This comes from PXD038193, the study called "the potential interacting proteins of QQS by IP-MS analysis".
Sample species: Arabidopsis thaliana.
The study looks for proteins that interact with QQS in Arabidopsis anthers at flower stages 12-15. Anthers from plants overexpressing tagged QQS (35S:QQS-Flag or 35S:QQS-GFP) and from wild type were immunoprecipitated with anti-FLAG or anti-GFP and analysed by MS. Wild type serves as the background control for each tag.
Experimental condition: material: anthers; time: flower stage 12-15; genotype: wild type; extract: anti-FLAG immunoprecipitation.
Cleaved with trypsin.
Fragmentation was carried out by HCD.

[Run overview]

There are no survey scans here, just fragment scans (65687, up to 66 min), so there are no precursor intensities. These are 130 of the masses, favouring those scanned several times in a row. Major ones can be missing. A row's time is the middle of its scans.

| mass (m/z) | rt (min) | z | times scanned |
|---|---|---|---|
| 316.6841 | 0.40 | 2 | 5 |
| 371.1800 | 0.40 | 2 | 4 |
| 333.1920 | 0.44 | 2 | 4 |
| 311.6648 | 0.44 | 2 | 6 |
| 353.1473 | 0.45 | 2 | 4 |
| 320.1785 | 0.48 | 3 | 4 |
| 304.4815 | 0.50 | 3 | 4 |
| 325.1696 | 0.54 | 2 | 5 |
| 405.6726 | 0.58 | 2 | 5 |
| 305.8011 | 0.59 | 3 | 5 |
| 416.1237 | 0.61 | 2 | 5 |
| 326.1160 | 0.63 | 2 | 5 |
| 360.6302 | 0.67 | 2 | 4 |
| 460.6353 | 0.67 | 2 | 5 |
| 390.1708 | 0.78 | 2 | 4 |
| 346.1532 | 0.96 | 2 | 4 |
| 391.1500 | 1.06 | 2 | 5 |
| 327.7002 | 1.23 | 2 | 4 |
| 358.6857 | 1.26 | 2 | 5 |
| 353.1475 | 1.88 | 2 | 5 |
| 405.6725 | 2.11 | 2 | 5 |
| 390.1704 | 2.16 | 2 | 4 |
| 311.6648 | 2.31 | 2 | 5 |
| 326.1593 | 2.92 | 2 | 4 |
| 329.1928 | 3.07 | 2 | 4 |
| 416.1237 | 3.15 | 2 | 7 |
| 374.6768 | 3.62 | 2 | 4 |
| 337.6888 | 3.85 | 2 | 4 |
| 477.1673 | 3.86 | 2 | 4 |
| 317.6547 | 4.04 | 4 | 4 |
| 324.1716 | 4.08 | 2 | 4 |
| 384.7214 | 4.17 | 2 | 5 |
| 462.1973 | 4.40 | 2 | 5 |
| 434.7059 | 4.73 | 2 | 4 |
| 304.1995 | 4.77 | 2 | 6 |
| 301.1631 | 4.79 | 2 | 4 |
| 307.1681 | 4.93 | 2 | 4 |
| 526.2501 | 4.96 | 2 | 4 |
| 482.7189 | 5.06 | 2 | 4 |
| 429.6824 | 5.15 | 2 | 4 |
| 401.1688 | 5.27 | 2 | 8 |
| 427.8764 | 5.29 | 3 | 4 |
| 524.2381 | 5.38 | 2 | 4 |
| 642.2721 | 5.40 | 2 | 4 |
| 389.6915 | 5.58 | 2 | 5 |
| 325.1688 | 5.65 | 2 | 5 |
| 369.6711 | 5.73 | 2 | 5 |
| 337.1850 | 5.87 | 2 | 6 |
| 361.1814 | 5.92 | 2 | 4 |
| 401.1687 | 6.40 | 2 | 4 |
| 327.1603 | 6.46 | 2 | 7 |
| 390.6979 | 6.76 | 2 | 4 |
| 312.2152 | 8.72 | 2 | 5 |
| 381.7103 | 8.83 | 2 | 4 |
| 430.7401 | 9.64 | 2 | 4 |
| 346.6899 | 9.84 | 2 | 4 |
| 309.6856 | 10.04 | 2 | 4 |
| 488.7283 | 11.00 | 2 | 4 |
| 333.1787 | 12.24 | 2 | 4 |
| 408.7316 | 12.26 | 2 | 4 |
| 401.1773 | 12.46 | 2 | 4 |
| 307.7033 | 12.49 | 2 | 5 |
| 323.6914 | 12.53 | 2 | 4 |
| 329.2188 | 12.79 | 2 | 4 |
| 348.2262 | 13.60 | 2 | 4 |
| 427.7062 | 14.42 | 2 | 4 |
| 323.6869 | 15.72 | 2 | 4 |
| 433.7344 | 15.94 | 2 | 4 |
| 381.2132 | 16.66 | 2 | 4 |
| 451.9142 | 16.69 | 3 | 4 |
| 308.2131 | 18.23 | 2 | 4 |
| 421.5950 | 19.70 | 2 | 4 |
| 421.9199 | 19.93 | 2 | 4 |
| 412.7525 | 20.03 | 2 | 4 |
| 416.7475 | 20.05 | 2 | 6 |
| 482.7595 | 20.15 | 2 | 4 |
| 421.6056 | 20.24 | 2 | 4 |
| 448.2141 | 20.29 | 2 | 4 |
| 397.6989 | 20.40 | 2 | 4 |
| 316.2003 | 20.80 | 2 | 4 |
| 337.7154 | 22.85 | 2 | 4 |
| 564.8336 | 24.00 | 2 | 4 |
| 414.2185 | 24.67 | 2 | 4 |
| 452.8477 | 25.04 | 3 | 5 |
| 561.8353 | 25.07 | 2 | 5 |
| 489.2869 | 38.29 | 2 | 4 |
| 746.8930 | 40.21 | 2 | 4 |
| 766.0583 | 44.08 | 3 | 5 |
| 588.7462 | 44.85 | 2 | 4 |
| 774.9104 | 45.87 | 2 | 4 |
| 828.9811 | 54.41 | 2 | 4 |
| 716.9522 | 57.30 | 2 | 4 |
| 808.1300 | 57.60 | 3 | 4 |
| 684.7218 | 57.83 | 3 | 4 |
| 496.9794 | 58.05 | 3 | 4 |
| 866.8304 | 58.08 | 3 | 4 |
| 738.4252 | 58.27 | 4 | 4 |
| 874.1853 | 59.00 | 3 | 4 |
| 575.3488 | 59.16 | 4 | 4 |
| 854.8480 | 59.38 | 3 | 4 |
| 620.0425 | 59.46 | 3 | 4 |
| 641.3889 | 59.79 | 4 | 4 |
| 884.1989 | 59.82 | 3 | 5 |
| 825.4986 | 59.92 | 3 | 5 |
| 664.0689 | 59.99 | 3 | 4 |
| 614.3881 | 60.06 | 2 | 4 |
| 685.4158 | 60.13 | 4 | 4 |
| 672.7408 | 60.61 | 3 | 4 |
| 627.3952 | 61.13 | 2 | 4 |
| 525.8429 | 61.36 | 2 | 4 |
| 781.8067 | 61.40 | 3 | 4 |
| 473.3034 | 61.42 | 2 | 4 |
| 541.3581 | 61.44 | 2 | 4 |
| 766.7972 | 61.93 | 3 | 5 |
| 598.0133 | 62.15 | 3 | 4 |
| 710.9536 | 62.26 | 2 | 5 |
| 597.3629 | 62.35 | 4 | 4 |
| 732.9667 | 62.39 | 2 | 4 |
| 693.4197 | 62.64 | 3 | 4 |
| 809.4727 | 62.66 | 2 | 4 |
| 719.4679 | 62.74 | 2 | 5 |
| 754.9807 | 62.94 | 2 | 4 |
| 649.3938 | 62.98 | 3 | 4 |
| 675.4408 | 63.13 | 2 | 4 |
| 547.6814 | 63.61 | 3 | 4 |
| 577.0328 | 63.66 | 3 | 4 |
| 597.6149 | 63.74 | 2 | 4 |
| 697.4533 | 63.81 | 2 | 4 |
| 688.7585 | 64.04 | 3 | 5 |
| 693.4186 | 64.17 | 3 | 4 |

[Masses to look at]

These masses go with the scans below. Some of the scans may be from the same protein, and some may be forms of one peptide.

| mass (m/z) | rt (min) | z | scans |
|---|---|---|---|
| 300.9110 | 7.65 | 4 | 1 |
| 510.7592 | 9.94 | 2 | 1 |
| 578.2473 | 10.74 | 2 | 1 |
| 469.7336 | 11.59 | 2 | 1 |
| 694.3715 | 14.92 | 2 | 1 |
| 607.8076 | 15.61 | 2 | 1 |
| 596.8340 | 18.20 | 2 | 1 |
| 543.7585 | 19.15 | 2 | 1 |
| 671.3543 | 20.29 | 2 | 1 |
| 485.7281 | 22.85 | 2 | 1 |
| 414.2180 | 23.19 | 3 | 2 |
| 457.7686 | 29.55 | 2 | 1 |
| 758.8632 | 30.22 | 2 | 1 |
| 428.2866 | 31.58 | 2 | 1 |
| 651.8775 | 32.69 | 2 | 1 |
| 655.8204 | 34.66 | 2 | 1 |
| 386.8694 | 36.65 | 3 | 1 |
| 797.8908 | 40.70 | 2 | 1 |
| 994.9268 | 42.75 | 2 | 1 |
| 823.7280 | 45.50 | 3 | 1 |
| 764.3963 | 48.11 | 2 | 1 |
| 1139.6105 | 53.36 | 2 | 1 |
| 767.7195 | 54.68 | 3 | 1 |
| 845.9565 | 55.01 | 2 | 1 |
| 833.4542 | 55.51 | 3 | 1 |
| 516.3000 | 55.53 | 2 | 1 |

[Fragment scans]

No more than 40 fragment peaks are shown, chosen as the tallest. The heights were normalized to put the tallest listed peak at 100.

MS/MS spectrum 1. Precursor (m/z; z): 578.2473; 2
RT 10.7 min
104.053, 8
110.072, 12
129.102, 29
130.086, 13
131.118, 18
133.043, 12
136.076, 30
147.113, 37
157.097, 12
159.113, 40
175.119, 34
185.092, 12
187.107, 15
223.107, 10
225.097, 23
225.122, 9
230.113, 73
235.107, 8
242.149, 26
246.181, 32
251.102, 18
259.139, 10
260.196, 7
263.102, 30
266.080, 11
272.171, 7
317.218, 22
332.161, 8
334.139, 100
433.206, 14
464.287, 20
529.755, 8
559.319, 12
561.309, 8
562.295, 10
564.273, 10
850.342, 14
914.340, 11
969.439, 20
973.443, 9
Labelled peaks:
147.113  y(1) +K
914.340  y(7)
242.149  b(2) +LQ
129.102  y(1)-H2O
130.086  y(1)-NH3
850.342  y(7)-CH4SO
225.122  b(2)-NH3
104.053  imm M
133.043  imm C(cam)
Sequence: LQM(ox)AEEC(cam)MK
Est. probability: 0.80
Alternative assignments: LQMAEEC(cam)M(ox)K (confidence 0.10)

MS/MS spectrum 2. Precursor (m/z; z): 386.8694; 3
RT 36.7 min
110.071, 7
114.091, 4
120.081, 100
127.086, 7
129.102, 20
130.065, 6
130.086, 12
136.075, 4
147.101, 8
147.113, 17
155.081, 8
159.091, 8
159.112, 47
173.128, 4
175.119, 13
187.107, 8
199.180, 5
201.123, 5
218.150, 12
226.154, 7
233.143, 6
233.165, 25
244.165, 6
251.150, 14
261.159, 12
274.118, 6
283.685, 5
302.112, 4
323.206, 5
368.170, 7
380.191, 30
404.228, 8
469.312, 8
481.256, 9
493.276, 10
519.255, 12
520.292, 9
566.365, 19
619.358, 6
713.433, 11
Labelled peaks:
147.113  y(1) +K
218.150  y(2) +A
404.228  y(3) +W
519.255  y(4) +D
251.150  b(2) +IH
380.191  b(3) +E
493.276  b(4) +I
129.102  y(1)-H2O
130.086  y(1)-NH3
201.123  y(2)-NH3
233.165  int(IF-CO)
261.159  int(IF)
274.118  int(DW-CO)
302.112  int(DW)
110.071  imm H
120.081  imm F
159.091  imm W
Sequence: IHEIFDWAK
Est. probability: 0.99
Alternative assignments: n/a

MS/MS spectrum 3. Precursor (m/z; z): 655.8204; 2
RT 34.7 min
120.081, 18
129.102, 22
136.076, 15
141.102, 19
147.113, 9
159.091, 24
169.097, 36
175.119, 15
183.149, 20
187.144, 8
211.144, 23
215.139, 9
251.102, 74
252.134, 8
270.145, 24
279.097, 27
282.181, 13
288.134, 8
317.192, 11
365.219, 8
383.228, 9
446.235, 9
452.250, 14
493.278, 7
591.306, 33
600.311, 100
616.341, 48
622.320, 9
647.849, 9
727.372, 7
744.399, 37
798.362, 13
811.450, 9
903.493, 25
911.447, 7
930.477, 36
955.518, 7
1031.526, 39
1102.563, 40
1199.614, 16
Labelled peaks:
147.113  y(1) +K
493.278  y(4) +AFQ
622.320  y(5) +E
903.493  y(8) +PAI
452.250  y(8)++
279.097  b(2) +DY
129.102  y(1)-H2O
251.102  a(2)
282.181  int(PAI)
120.081  imm F
136.076  imm Y
Sequence: DYEPAIEAFQK
Est. probability: 0.99
Alternative assignments: n/a

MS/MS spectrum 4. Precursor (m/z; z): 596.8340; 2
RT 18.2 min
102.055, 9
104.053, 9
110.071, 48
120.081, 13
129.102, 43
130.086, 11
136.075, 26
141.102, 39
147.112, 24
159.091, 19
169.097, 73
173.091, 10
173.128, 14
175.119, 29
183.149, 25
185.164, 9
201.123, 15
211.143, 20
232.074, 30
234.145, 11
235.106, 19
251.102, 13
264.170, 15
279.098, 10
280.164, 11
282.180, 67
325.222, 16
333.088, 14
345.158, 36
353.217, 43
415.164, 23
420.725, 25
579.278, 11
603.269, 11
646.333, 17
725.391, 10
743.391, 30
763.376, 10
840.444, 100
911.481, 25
Labelled peaks:
147.112  y(1) +K
234.145  y(2) +S
646.333  y(6)
743.391  y(7) +P
840.444  y(8) +P
420.725  y(8)++
911.481  y(9) +A
169.097  b(2) +AP
282.180  b(3) +I
353.217  b(4) +A
129.102  y(1)-H2O
130.086  y(1)-NH3
264.170  b(3)-H2O
141.102  a(2)
325.222  a(4)
183.149  int(PI-CO)
211.143  int(PI)
102.055  imm E
Sequence: APIAPPPSVESK
Est. probability: 0.99
Alternative assignments: n/a

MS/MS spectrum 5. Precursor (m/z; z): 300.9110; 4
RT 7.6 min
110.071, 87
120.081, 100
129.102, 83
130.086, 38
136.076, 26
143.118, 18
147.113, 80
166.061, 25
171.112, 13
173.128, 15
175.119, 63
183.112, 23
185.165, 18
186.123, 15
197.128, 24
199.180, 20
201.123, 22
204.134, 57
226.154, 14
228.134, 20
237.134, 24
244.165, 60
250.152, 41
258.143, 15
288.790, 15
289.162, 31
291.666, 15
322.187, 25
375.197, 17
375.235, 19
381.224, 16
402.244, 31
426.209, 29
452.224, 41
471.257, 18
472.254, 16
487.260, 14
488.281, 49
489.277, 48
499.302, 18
Labelled peaks:
147.113  y(1) +K
244.165  y(2) +P
228.134  y(4)++ +PN
201.123  b(2) +SL
129.102  y(1)-H2O
130.086  y(1)-NH3
226.154  y(2)-H2O
183.112  b(2)-H2O
173.128  a(2)
Sequence: SLSSKENPNPK
Est. probability: 0.75
Alternative assignments: n/a

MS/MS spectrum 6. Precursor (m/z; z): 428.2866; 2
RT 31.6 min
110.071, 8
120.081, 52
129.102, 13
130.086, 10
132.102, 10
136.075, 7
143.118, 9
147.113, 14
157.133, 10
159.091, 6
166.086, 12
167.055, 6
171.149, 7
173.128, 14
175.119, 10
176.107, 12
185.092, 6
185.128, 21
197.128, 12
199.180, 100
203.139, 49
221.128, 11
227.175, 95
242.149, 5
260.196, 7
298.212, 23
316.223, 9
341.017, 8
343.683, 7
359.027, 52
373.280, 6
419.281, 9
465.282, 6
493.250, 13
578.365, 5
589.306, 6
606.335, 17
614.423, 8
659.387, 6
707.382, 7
Labelled peaks:
147.113  y(1) +K
260.196  y(2) +L
373.280  y(3) +L
614.423  y(6) +AAV
242.149  b(2) +QL
129.102  y(1)-H2O
130.086  y(1)-NH3
465.282  b(5)-H2O
578.365  b(6)-H2O
419.281  precursor-H2O++
Sequence: QLAAVLLK
Est. probability: 0.90
Alternative assignments: n/a

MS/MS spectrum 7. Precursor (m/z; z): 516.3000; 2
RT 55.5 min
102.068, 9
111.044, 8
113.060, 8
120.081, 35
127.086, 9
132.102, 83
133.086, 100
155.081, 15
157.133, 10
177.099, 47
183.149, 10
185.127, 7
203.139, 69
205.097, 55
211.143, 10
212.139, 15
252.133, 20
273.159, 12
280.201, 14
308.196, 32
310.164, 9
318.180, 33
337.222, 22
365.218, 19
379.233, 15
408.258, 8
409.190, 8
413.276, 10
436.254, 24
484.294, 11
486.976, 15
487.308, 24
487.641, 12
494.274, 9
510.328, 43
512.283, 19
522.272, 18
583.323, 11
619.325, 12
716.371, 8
Labelled peaks:
132.102  y(1) +L
203.139  y(2) +A
413.276  y(4) +PI
510.328  y(5) +P
205.097  b(2) +GF
318.180  b(3) +L
522.272  b(5) +FG
619.325  b(6) +P
716.371  b(7) +P
185.127  y(2)-H2O
177.099  a(2)
494.274  a(5)
127.086  int(GP-CO)
155.081  int(GP)
183.149  int(PI-CO)
211.143  int(PI)
252.133  int(GPP)
308.196  int(PPI)
365.218  int(GPPI)
379.233  int(PPIA)
120.081  imm F
Sequence: GFLFGPPIAL
Est. probability: 0.70
Alternative assignments: GFIFGPPIAL (confidence 0.25)

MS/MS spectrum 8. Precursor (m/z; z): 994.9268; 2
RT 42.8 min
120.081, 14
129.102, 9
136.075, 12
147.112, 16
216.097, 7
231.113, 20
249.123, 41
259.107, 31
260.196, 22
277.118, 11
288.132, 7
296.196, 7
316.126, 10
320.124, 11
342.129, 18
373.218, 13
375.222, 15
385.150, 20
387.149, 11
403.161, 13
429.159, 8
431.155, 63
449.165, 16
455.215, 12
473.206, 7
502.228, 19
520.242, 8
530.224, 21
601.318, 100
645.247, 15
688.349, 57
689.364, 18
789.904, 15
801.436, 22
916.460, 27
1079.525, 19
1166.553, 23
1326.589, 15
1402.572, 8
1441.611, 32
Labelled peaks:
147.112  y(1) +K
260.196  y(2) +L
375.222  y(3) +D
601.318  y(5) +PE
688.349  y(6) +S
801.436  y(7) +L
916.460  y(8) +D
1079.525  y(9) +Y
1166.553  y(10) +S
1326.589  y(11) +C(cam)
1441.611  y(12) +D
277.118  b(2) +EF
449.165  b(4) +GD
129.102  y(1)-H2O
259.107  b(2)-H2O
316.126  b(3)-H2O
431.155  b(4)-H2O
530.224  b(5)-H2O
645.247  b(6)-H2O
249.123  a(2)
320.124  int(FGD)
342.129  int(PED)
387.149  int(GDVD)
429.159  int(SPED)
455.215  int(PEDL)
120.081  imm F
136.075  imm Y
Sequence: EFGDVDC(cam)SYDLSPEDLK
Est. probability: 0.99
Alternative assignments: n/a

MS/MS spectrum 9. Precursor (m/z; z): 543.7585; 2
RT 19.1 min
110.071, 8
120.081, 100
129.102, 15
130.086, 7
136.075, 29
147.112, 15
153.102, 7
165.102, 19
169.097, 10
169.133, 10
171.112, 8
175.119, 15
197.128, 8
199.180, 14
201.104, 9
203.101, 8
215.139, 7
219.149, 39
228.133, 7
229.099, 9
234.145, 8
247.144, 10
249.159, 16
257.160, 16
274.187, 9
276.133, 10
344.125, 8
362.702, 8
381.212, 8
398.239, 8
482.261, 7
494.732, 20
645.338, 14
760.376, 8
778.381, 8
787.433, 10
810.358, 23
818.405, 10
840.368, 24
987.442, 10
Labelled peaks:
147.112  y(1) +K
234.145  y(2) +S
381.212  y(3) +F
482.261  y(4) +T
840.368  y(7) +NDE
987.442  y(8) +F
247.144  b(2) +VF
129.102  y(1)-H2O
130.086  y(1)-NH3
219.149  a(2)
120.081  imm F
Sequence: VFNDETFSK
Est. probability: 0.99
Alternative assignments: n/a

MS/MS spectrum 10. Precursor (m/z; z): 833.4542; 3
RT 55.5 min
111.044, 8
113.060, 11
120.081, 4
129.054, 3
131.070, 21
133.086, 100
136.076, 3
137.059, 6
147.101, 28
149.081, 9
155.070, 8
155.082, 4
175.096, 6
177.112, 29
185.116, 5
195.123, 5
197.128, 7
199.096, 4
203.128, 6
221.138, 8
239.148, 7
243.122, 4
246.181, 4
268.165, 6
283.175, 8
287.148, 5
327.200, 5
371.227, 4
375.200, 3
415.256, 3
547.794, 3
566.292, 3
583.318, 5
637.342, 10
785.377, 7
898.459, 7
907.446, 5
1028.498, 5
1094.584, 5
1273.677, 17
Labelled peaks:
246.181  y(2) +VK
907.446  y(8)
1273.677  y(12)
637.342  y(12)++
583.318  b(6)
785.377  b(8) +SD
898.459  b(9) +I
566.292  b(6)-NH3
1094.584  b(11)-H2O
120.081  imm F
Sequence: QGVQGISDIITIPGLVNVDFADVK
Est. probability: 0.90
Alternative assignments: n/a

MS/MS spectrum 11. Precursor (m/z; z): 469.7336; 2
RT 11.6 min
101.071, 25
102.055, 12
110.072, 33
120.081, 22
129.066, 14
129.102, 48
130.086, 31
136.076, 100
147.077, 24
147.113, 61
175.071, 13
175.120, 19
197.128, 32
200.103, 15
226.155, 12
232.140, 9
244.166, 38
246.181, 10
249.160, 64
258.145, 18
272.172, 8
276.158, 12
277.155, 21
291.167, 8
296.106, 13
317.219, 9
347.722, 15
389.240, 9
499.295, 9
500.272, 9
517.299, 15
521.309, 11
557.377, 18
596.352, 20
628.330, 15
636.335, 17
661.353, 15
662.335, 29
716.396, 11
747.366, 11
Labelled peaks:
147.113  y(1) +K
246.181  y(2) +V
317.219  y(3) +A
521.309  y(5) +GF
636.335  y(6) +D
175.071  b(2) +SS
129.102  y(1)-H2O
130.086  y(1)-NH3
747.366  y(7)-NH3
147.077  a(2)
101.071  imm Q
120.081  imm F
Sequence: SSQDGFAVK
Est. probability: 0.95
Alternative assignments: n/a

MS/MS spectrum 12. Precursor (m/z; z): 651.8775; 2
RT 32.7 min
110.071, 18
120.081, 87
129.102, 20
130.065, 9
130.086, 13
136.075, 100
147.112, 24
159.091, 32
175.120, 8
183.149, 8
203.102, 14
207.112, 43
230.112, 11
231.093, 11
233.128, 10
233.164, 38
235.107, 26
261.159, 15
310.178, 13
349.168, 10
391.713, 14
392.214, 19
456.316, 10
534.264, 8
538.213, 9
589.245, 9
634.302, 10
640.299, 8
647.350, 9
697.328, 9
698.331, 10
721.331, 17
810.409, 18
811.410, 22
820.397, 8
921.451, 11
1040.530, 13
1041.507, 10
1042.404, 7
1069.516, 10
Labelled peaks:
147.112  y(1) +K
456.316  y(4) +PVL
129.102  y(1)-H2O
130.086  y(1)-NH3
203.102  a(2)
Sequence: TETTTLVTPVLK
Est. probability: 0.60
Alternative assignments: n/a

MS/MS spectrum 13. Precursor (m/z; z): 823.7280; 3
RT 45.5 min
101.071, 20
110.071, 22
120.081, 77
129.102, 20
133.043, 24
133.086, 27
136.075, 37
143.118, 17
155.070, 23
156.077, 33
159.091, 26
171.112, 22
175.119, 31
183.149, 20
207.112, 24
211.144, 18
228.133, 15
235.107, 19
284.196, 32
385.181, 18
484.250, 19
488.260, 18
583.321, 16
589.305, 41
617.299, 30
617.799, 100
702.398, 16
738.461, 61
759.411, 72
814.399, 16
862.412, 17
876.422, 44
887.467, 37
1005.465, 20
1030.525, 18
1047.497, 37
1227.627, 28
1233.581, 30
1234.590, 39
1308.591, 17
Labelled peaks:
175.119  y(1) +R
488.260  y(4) +NAQ
589.305  y(5) +T
702.398  y(6) +L
759.411  y(7) +G
887.467  y(8) +Q
1047.497  y(9) +C(cam)
235.107  b(2) +FS
1308.591  b(11)
207.112  a(2)
1234.590  precursor++
101.071  imm Q
120.081  imm F
133.043  imm C(cam)
Sequence: FSSEDRPLFDNLC(cam)QGLTNAQR selected as M+1
Est. probability: 0.90
Alternative assignments: n/a

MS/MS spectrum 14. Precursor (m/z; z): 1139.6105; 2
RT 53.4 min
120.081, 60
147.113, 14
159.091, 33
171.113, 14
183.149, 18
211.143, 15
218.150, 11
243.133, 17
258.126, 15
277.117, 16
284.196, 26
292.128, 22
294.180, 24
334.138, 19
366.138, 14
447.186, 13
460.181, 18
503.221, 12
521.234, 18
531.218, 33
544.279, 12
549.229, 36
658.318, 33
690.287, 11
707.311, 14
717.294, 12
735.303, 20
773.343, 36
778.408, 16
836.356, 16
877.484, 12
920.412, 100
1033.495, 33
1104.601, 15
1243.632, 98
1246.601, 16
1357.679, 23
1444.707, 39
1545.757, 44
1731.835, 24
Labelled peaks:
147.113  y(1) +K
218.150  y(2) +A
778.408  y(7)
877.484  y(8) +V
1104.601  y(10) +NL
171.113  b(2) +GI
284.196  b(3) +I
120.081  imm F
Sequence: GIIEPISDSYVNLVNADFIAK
Est. probability: 0.90
Alternative assignments: n/a

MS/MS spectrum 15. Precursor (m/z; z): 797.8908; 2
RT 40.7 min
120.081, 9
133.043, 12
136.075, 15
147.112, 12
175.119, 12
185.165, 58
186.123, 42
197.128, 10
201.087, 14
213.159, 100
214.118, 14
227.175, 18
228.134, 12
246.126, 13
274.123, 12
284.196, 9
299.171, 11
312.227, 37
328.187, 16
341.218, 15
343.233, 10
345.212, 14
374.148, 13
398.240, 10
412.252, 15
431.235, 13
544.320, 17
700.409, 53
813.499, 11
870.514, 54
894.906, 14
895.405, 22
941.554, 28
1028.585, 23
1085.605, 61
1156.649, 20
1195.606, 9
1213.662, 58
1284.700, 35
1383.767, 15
Labelled peaks:
147.112  y(1) +K
343.233  y(3) +PV
1195.606  y(11)
201.087  b(2) +AE
120.081  imm F
Sequence: AEAQGAEFVSFDPVK
Est. probability: 0.90
Alternative assignments: n/a
Probable second peptide in the scan: IVVAGAGSAGIGVLNAAR (2+), giving y(1) 175.119, b(2) 213.159, b(3) 312.227, y(4) 431.235, y(5) 544.320, y(7) 700.409, y(8) 813.499, y(9) 870.514, y(10) 941.554, y(11) 1028.585, y(12) 1085.605, y(13) 1156.649, y(14) 1213.662, y(15) 1284.700, y(16) 1383.767

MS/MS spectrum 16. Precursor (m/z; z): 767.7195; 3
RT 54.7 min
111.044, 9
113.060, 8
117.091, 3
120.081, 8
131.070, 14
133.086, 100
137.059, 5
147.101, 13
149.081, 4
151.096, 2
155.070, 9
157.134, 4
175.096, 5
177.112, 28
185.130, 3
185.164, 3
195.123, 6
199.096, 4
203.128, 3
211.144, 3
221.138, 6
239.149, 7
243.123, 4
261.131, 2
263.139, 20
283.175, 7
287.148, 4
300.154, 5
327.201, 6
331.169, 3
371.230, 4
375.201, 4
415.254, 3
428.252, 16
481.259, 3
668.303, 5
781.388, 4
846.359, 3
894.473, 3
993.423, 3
Labelled peaks:
428.252  y(4)
846.359  y(7) +C(cam)EE
993.423  y(8) +F
185.130  b(2) +AL
300.154  b(3) +D
157.134  a(2)
120.081  imm F
Sequence: ALDAGIVAQAALDVFC(cam)EEPPSK
Est. probability: 0.60
Alternative assignments: n/a

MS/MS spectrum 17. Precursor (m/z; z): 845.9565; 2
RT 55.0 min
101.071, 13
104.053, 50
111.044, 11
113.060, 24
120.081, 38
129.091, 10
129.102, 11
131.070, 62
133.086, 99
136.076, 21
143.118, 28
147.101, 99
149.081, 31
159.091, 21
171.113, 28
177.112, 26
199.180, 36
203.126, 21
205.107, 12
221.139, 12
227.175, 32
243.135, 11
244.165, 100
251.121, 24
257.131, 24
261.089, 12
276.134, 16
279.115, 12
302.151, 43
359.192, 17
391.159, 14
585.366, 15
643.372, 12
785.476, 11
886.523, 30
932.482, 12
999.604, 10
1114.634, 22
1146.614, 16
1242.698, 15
Labelled peaks:
244.165  y(2) +PK
359.192  y(3) +D
785.476  y(7)
886.523  y(8) +T
999.604  y(9) +I
1114.634  y(10) +D
1242.698  y(11) +Q
171.113  b(2) +GI
302.151  b(3) +M
129.102  y(1)-H2O
143.118  a(2)
391.159  int(FQD)
101.071  imm Q
104.053  imm M
120.081  imm F
Sequence: GIMFQDITTVLLDPK
Est. probability: 0.99
Alternative assignments: n/a

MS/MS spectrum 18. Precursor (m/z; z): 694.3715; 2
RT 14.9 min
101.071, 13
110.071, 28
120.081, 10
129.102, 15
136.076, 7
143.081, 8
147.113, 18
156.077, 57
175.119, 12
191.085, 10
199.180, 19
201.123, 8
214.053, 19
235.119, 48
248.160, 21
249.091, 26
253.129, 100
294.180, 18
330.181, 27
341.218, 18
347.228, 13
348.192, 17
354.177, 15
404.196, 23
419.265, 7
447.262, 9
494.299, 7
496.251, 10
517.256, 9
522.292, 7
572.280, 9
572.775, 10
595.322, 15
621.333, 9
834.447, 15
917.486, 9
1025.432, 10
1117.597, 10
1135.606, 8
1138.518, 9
Labelled peaks:
156.077  y(1) +H
253.129  y(2) +P
354.177  y(3) +T
517.256  y(9)++
621.333  b(5)
834.447  b(7) +NV
1135.606  b(10) +TVT
235.119  y(2)-H2O
572.280  y(10)-H2O++
572.775  y(10)-NH3++
917.486  b(8)-H2O
1117.597  b(10)-H2O
199.180  a(2)
201.123  int(VT)
101.071  imm Q
110.071  imm H
Sequence: LIQHENVTVTPH
Est. probability: 0.99
Alternative assignments: n/a

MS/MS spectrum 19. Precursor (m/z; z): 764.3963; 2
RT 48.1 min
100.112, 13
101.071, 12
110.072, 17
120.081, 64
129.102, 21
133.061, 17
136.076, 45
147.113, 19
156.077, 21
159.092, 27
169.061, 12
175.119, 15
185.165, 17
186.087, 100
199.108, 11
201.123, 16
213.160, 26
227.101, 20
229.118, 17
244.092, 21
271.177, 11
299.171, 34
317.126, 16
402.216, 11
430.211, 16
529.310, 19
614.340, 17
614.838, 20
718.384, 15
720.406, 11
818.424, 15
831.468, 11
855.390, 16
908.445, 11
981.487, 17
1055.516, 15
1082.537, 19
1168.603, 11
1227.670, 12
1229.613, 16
Labelled peaks:
147.113  y(1) +K
818.424  y(8)
981.487  y(9) +Y
1229.613  y(11) +FT
186.087  b(2) +AN
299.171  b(3) +I
129.102  y(1)-H2O
201.123  y(2)-NH3
169.061  b(2)-NH3
271.177  a(3)
229.118  int(DL)
120.081  imm F
136.076  imm Y
Sequence: ANIFTYSGDLDLAK
Est. probability: 0.90
Alternative assignments: n/a

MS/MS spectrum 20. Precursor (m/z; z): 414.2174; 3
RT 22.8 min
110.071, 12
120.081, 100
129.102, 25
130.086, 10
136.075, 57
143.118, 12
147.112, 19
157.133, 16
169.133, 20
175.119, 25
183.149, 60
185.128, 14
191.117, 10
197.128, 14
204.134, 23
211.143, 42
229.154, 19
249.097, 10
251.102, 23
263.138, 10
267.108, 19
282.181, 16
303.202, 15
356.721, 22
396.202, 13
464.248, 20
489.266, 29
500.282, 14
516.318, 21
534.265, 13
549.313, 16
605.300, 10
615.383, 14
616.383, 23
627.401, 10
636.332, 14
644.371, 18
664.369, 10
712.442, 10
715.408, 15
Labelled peaks:
147.112  y(1) +K
204.134  y(2) +G
303.202  y(3) +V
489.266  y(5) +GE
636.332  y(6) +F
267.108  b(2) +EH
534.265  b(5) +PGI
605.300  b(6) +A
129.102  y(1)-H2O
130.086  y(1)-NH3
249.097  b(2)-H2O
110.071  imm H
120.081  imm F
Sequence: EHPGIAFGEVGK
Est. probability: 0.99
Alternative assignments: n/a

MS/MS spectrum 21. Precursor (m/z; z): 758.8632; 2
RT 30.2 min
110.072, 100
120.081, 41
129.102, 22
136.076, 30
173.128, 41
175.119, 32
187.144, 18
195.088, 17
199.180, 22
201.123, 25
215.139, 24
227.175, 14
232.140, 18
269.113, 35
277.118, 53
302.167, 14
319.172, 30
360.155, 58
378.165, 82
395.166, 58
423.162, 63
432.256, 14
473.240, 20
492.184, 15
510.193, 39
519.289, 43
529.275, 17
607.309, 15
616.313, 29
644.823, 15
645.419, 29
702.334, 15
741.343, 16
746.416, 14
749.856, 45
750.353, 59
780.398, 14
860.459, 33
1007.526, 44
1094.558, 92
Labelled peaks:
175.119  y(1) +R
232.140  y(2) +G
319.172  y(3) +S
432.256  y(4) +L
519.289  y(5) +S
746.416  y(7) +NI
860.459  y(8) +N
1007.526  y(9) +F
1094.558  y(10) +S
616.313  y(11)++ +H
644.823  y(12)++ +G
702.334  y(13)++ +D
423.162  b(4)
510.193  b(5) +S
607.309  y(11)-H2O++
492.184  b(5)-H2O
395.166  a(4)
749.856  precursor-H2O++
750.353  precursor-NH3++
173.128  int(IS-CO)
195.088  int(GH)
201.123  int(IS)
110.072  imm H
120.081  imm F
Sequence: (ac)-ADGHSFNNISLSGR
Est. probability: 0.99
Alternative assignments: n/a

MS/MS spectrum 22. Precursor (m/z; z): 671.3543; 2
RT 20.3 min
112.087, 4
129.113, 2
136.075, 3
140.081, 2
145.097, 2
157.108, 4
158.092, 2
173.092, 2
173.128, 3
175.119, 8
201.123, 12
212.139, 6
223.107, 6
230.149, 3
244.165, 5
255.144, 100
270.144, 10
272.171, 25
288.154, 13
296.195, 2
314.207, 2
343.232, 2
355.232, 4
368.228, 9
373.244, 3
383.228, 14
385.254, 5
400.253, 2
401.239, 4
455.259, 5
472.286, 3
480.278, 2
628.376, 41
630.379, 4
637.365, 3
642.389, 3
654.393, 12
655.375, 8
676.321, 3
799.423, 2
Labelled peaks: -
Sequence: none found

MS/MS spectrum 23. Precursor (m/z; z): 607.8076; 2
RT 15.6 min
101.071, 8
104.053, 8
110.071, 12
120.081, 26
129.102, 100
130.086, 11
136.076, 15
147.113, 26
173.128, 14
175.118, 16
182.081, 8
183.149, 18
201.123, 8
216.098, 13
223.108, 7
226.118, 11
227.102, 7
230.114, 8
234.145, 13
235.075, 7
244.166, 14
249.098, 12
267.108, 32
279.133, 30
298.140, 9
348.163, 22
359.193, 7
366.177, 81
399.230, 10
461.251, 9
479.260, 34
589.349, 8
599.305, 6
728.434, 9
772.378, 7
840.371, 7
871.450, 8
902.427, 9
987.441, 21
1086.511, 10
Against scan 9, the neutral mass is about 128.10 Da heavier. Shared peaks include that scan's y(1), y(2), y(7) and y(8).
Labelled peaks:
147.113  y(1) +K
234.145  y(2) +S
840.371  y(7)
987.441  y(8) +F
1086.511  y(9) +V
129.102  y(1)-H2O
130.086  y(1)-NH3
120.081  imm F
Sequence: KVFNDETFSK
Est. probability: 0.99
Alternative assignments: n/a

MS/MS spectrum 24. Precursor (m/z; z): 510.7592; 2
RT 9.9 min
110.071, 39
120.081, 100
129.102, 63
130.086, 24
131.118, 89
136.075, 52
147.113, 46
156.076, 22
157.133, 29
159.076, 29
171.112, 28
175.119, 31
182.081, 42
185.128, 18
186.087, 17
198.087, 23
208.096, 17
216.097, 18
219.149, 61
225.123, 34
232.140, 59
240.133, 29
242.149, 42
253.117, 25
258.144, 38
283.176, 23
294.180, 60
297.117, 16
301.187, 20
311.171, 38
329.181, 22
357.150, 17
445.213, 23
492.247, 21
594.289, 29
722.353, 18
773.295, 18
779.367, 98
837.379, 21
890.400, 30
Labelled peaks:
147.113  y(1) +K
294.180  y(2) +F
594.289  y(5) +AND
722.353  y(6) +Q
779.367  y(7) +G
242.149  b(2) +LQ
129.102  y(1)-H2O
130.086  y(1)-NH3
890.400  y(8)-NH3
445.213  y(8)-H2O++
225.123  b(2)-NH3
120.081  imm F
Sequence: LQGQANDFK
Est. probability: 0.99
Alternative assignments: n/a

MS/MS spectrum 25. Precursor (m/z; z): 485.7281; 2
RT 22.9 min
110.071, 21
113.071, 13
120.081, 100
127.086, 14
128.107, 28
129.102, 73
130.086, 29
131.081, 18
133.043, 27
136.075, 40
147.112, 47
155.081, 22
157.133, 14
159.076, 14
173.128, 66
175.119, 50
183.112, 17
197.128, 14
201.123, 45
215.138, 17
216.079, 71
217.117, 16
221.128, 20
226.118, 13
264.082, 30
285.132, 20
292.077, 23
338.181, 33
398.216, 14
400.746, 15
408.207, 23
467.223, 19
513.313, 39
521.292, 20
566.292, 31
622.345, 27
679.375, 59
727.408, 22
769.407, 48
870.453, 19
Labelled peaks:
175.119  y(1) +R
338.181  y(2) +Y
467.223  y(3) +E
566.292  y(4) +V
679.375  y(5) +L
292.077  b(2) +C(cam)M
133.043  a(1)
264.082  a(2)
136.075  imm Y
Sequence: C(cam)MLVEYR
Est. probability: 0.98
Alternative assignments: n/a

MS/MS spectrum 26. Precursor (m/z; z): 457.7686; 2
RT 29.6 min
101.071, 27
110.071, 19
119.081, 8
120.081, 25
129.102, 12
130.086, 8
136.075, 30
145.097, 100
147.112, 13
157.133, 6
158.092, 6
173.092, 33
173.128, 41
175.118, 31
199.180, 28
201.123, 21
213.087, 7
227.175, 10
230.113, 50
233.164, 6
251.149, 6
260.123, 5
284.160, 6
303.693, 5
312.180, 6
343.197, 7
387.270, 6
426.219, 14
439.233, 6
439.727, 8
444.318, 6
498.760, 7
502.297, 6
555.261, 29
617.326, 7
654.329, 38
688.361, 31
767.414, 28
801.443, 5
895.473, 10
Labelled peaks:
175.118  y(1) +R
387.270  y(3) +VL
502.297  y(4) +D
617.326  y(5) +D
688.361  y(6) +A
801.443  y(7) +L
227.175  b(2) +LL
158.092  y(1)-NH3
199.180  a(2)
Sequence: LLADDVLR
Est. probability: 0.99
Alternative assignments: n/a

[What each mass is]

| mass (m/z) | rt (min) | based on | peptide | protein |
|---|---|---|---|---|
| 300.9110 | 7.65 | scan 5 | SLSSKENPNPK (uncertain) | - |
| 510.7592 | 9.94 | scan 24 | LQGQANDFK | SSRP1 |
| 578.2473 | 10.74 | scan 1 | LQM(ox)AEEC(cam)MK (site uncertain) | At1g52360 |
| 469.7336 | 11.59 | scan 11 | SSQDGFAVK | SSRP1 |
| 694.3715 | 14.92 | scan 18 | LIQHENVTVTPH | PGDH2 |
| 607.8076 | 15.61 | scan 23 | KVFNDETFSK | PGDH2 |
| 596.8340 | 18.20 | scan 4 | APIAPPPSVESK | Uncharacterized protein (A0A384KTJ9) |
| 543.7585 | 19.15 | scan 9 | VFNDETFSK | PGDH2 |
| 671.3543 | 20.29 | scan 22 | not assigned | - |
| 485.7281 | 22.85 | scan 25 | C(cam)MLVEYR | APT3 |
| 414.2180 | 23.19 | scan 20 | EHPGIAFGEVGK | SSRP1 |
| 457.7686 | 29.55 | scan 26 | LLADDVLR | FTSZ1 |
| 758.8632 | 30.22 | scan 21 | (ac)-ADGHSFNNISLSGR | SSRP1 |
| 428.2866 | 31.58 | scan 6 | QLAAVLLK | ARM repeat superfamily protein (F4IE40) |
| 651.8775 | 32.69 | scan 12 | TETTTLVTPVLK (uncertain) | ARM repeat superfamily protein (F4IE40), if the peptide is right |
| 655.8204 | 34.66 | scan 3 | DYEPAIEAFQK | HOP1 |
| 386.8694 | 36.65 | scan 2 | IHEIFDWAK | hypothetical protein (A0A7G2E9Y2) |
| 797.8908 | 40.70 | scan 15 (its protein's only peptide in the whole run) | AEAQGAEFVSFDPVK | NUP98A (rests on one peptide) |
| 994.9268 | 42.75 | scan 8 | EFGDVDC(cam)SYDLSPEDLK | PGDH2 |
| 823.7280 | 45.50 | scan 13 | FSSEDRPLFDNLC(cam)QGLTNAQR selected as M+1 | ARM repeat superfamily protein (F4IE40) |
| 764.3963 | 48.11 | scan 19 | ANIFTYSGDLDLAK | Uncharacterized protein (A0A384KTJ9) |
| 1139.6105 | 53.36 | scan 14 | GIIEPISDSYVNLVNADFIAK | PGDH2 |
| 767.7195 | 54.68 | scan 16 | ALDAGIVAQAALDVFC(cam)EEPPSK (uncertain) | PGDH2, if the peptide is right |
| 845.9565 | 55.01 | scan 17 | GIMFQDITTVLLDPK | APT3 |
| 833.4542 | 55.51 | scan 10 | QGVQGISDIITIPGLVNVDFADVK | FTSZ1 |
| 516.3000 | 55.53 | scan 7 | GFLFGPPIAL (I or L uncertain) | APT3 (or a close relative) |

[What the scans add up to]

- Scans 4 and 19: 2 peptides of Uncharacterized protein (At3g53560, A0A384KTJ9). These scans cover residues 144-155 and 219-232 of its 388 residues.
- Scans 6 and 13: 2 peptides of ARM repeat superfamily protein (At1g26170, F4IE40). These scans cover residues 60-67 and 993-1013 of its 1022 residues. Scan 12 may belong here too.
- Scans 7, 17 and 25: 3 peptides of Adenine phosphoribosyltransferase 3 (APT3, Q9SUW2). These scans cover residues 29-43, 71-80 and 177-183 of its 183 residues. 1 of the peptides could also come from a close relative.
- Scans 8, 9, 14, 18 and 23: 5 peptides of D-3-phosphoglycerate dehydrogenase 2, chloroplastic (PGDH2, O04130). These scans cover residues 101-117, 291-300, 349-360 and 458-478 of its 624 residues. Scan 16 may belong here too.
- Scans 10 and 26: 2 peptides of Cell division protein FtsZ homolog 1, chloroplastic (FTSZ1, Q42545). These scans cover residues 246-277 of its 433 residues.
- Scans 11, 20, 21 and 24: 4 peptides of FACT complex subunit SSRP1 (SSRP1, Q05153). These scans cover residues 2-15, 235-243, 344-352 and 583-594 of its 646 residues.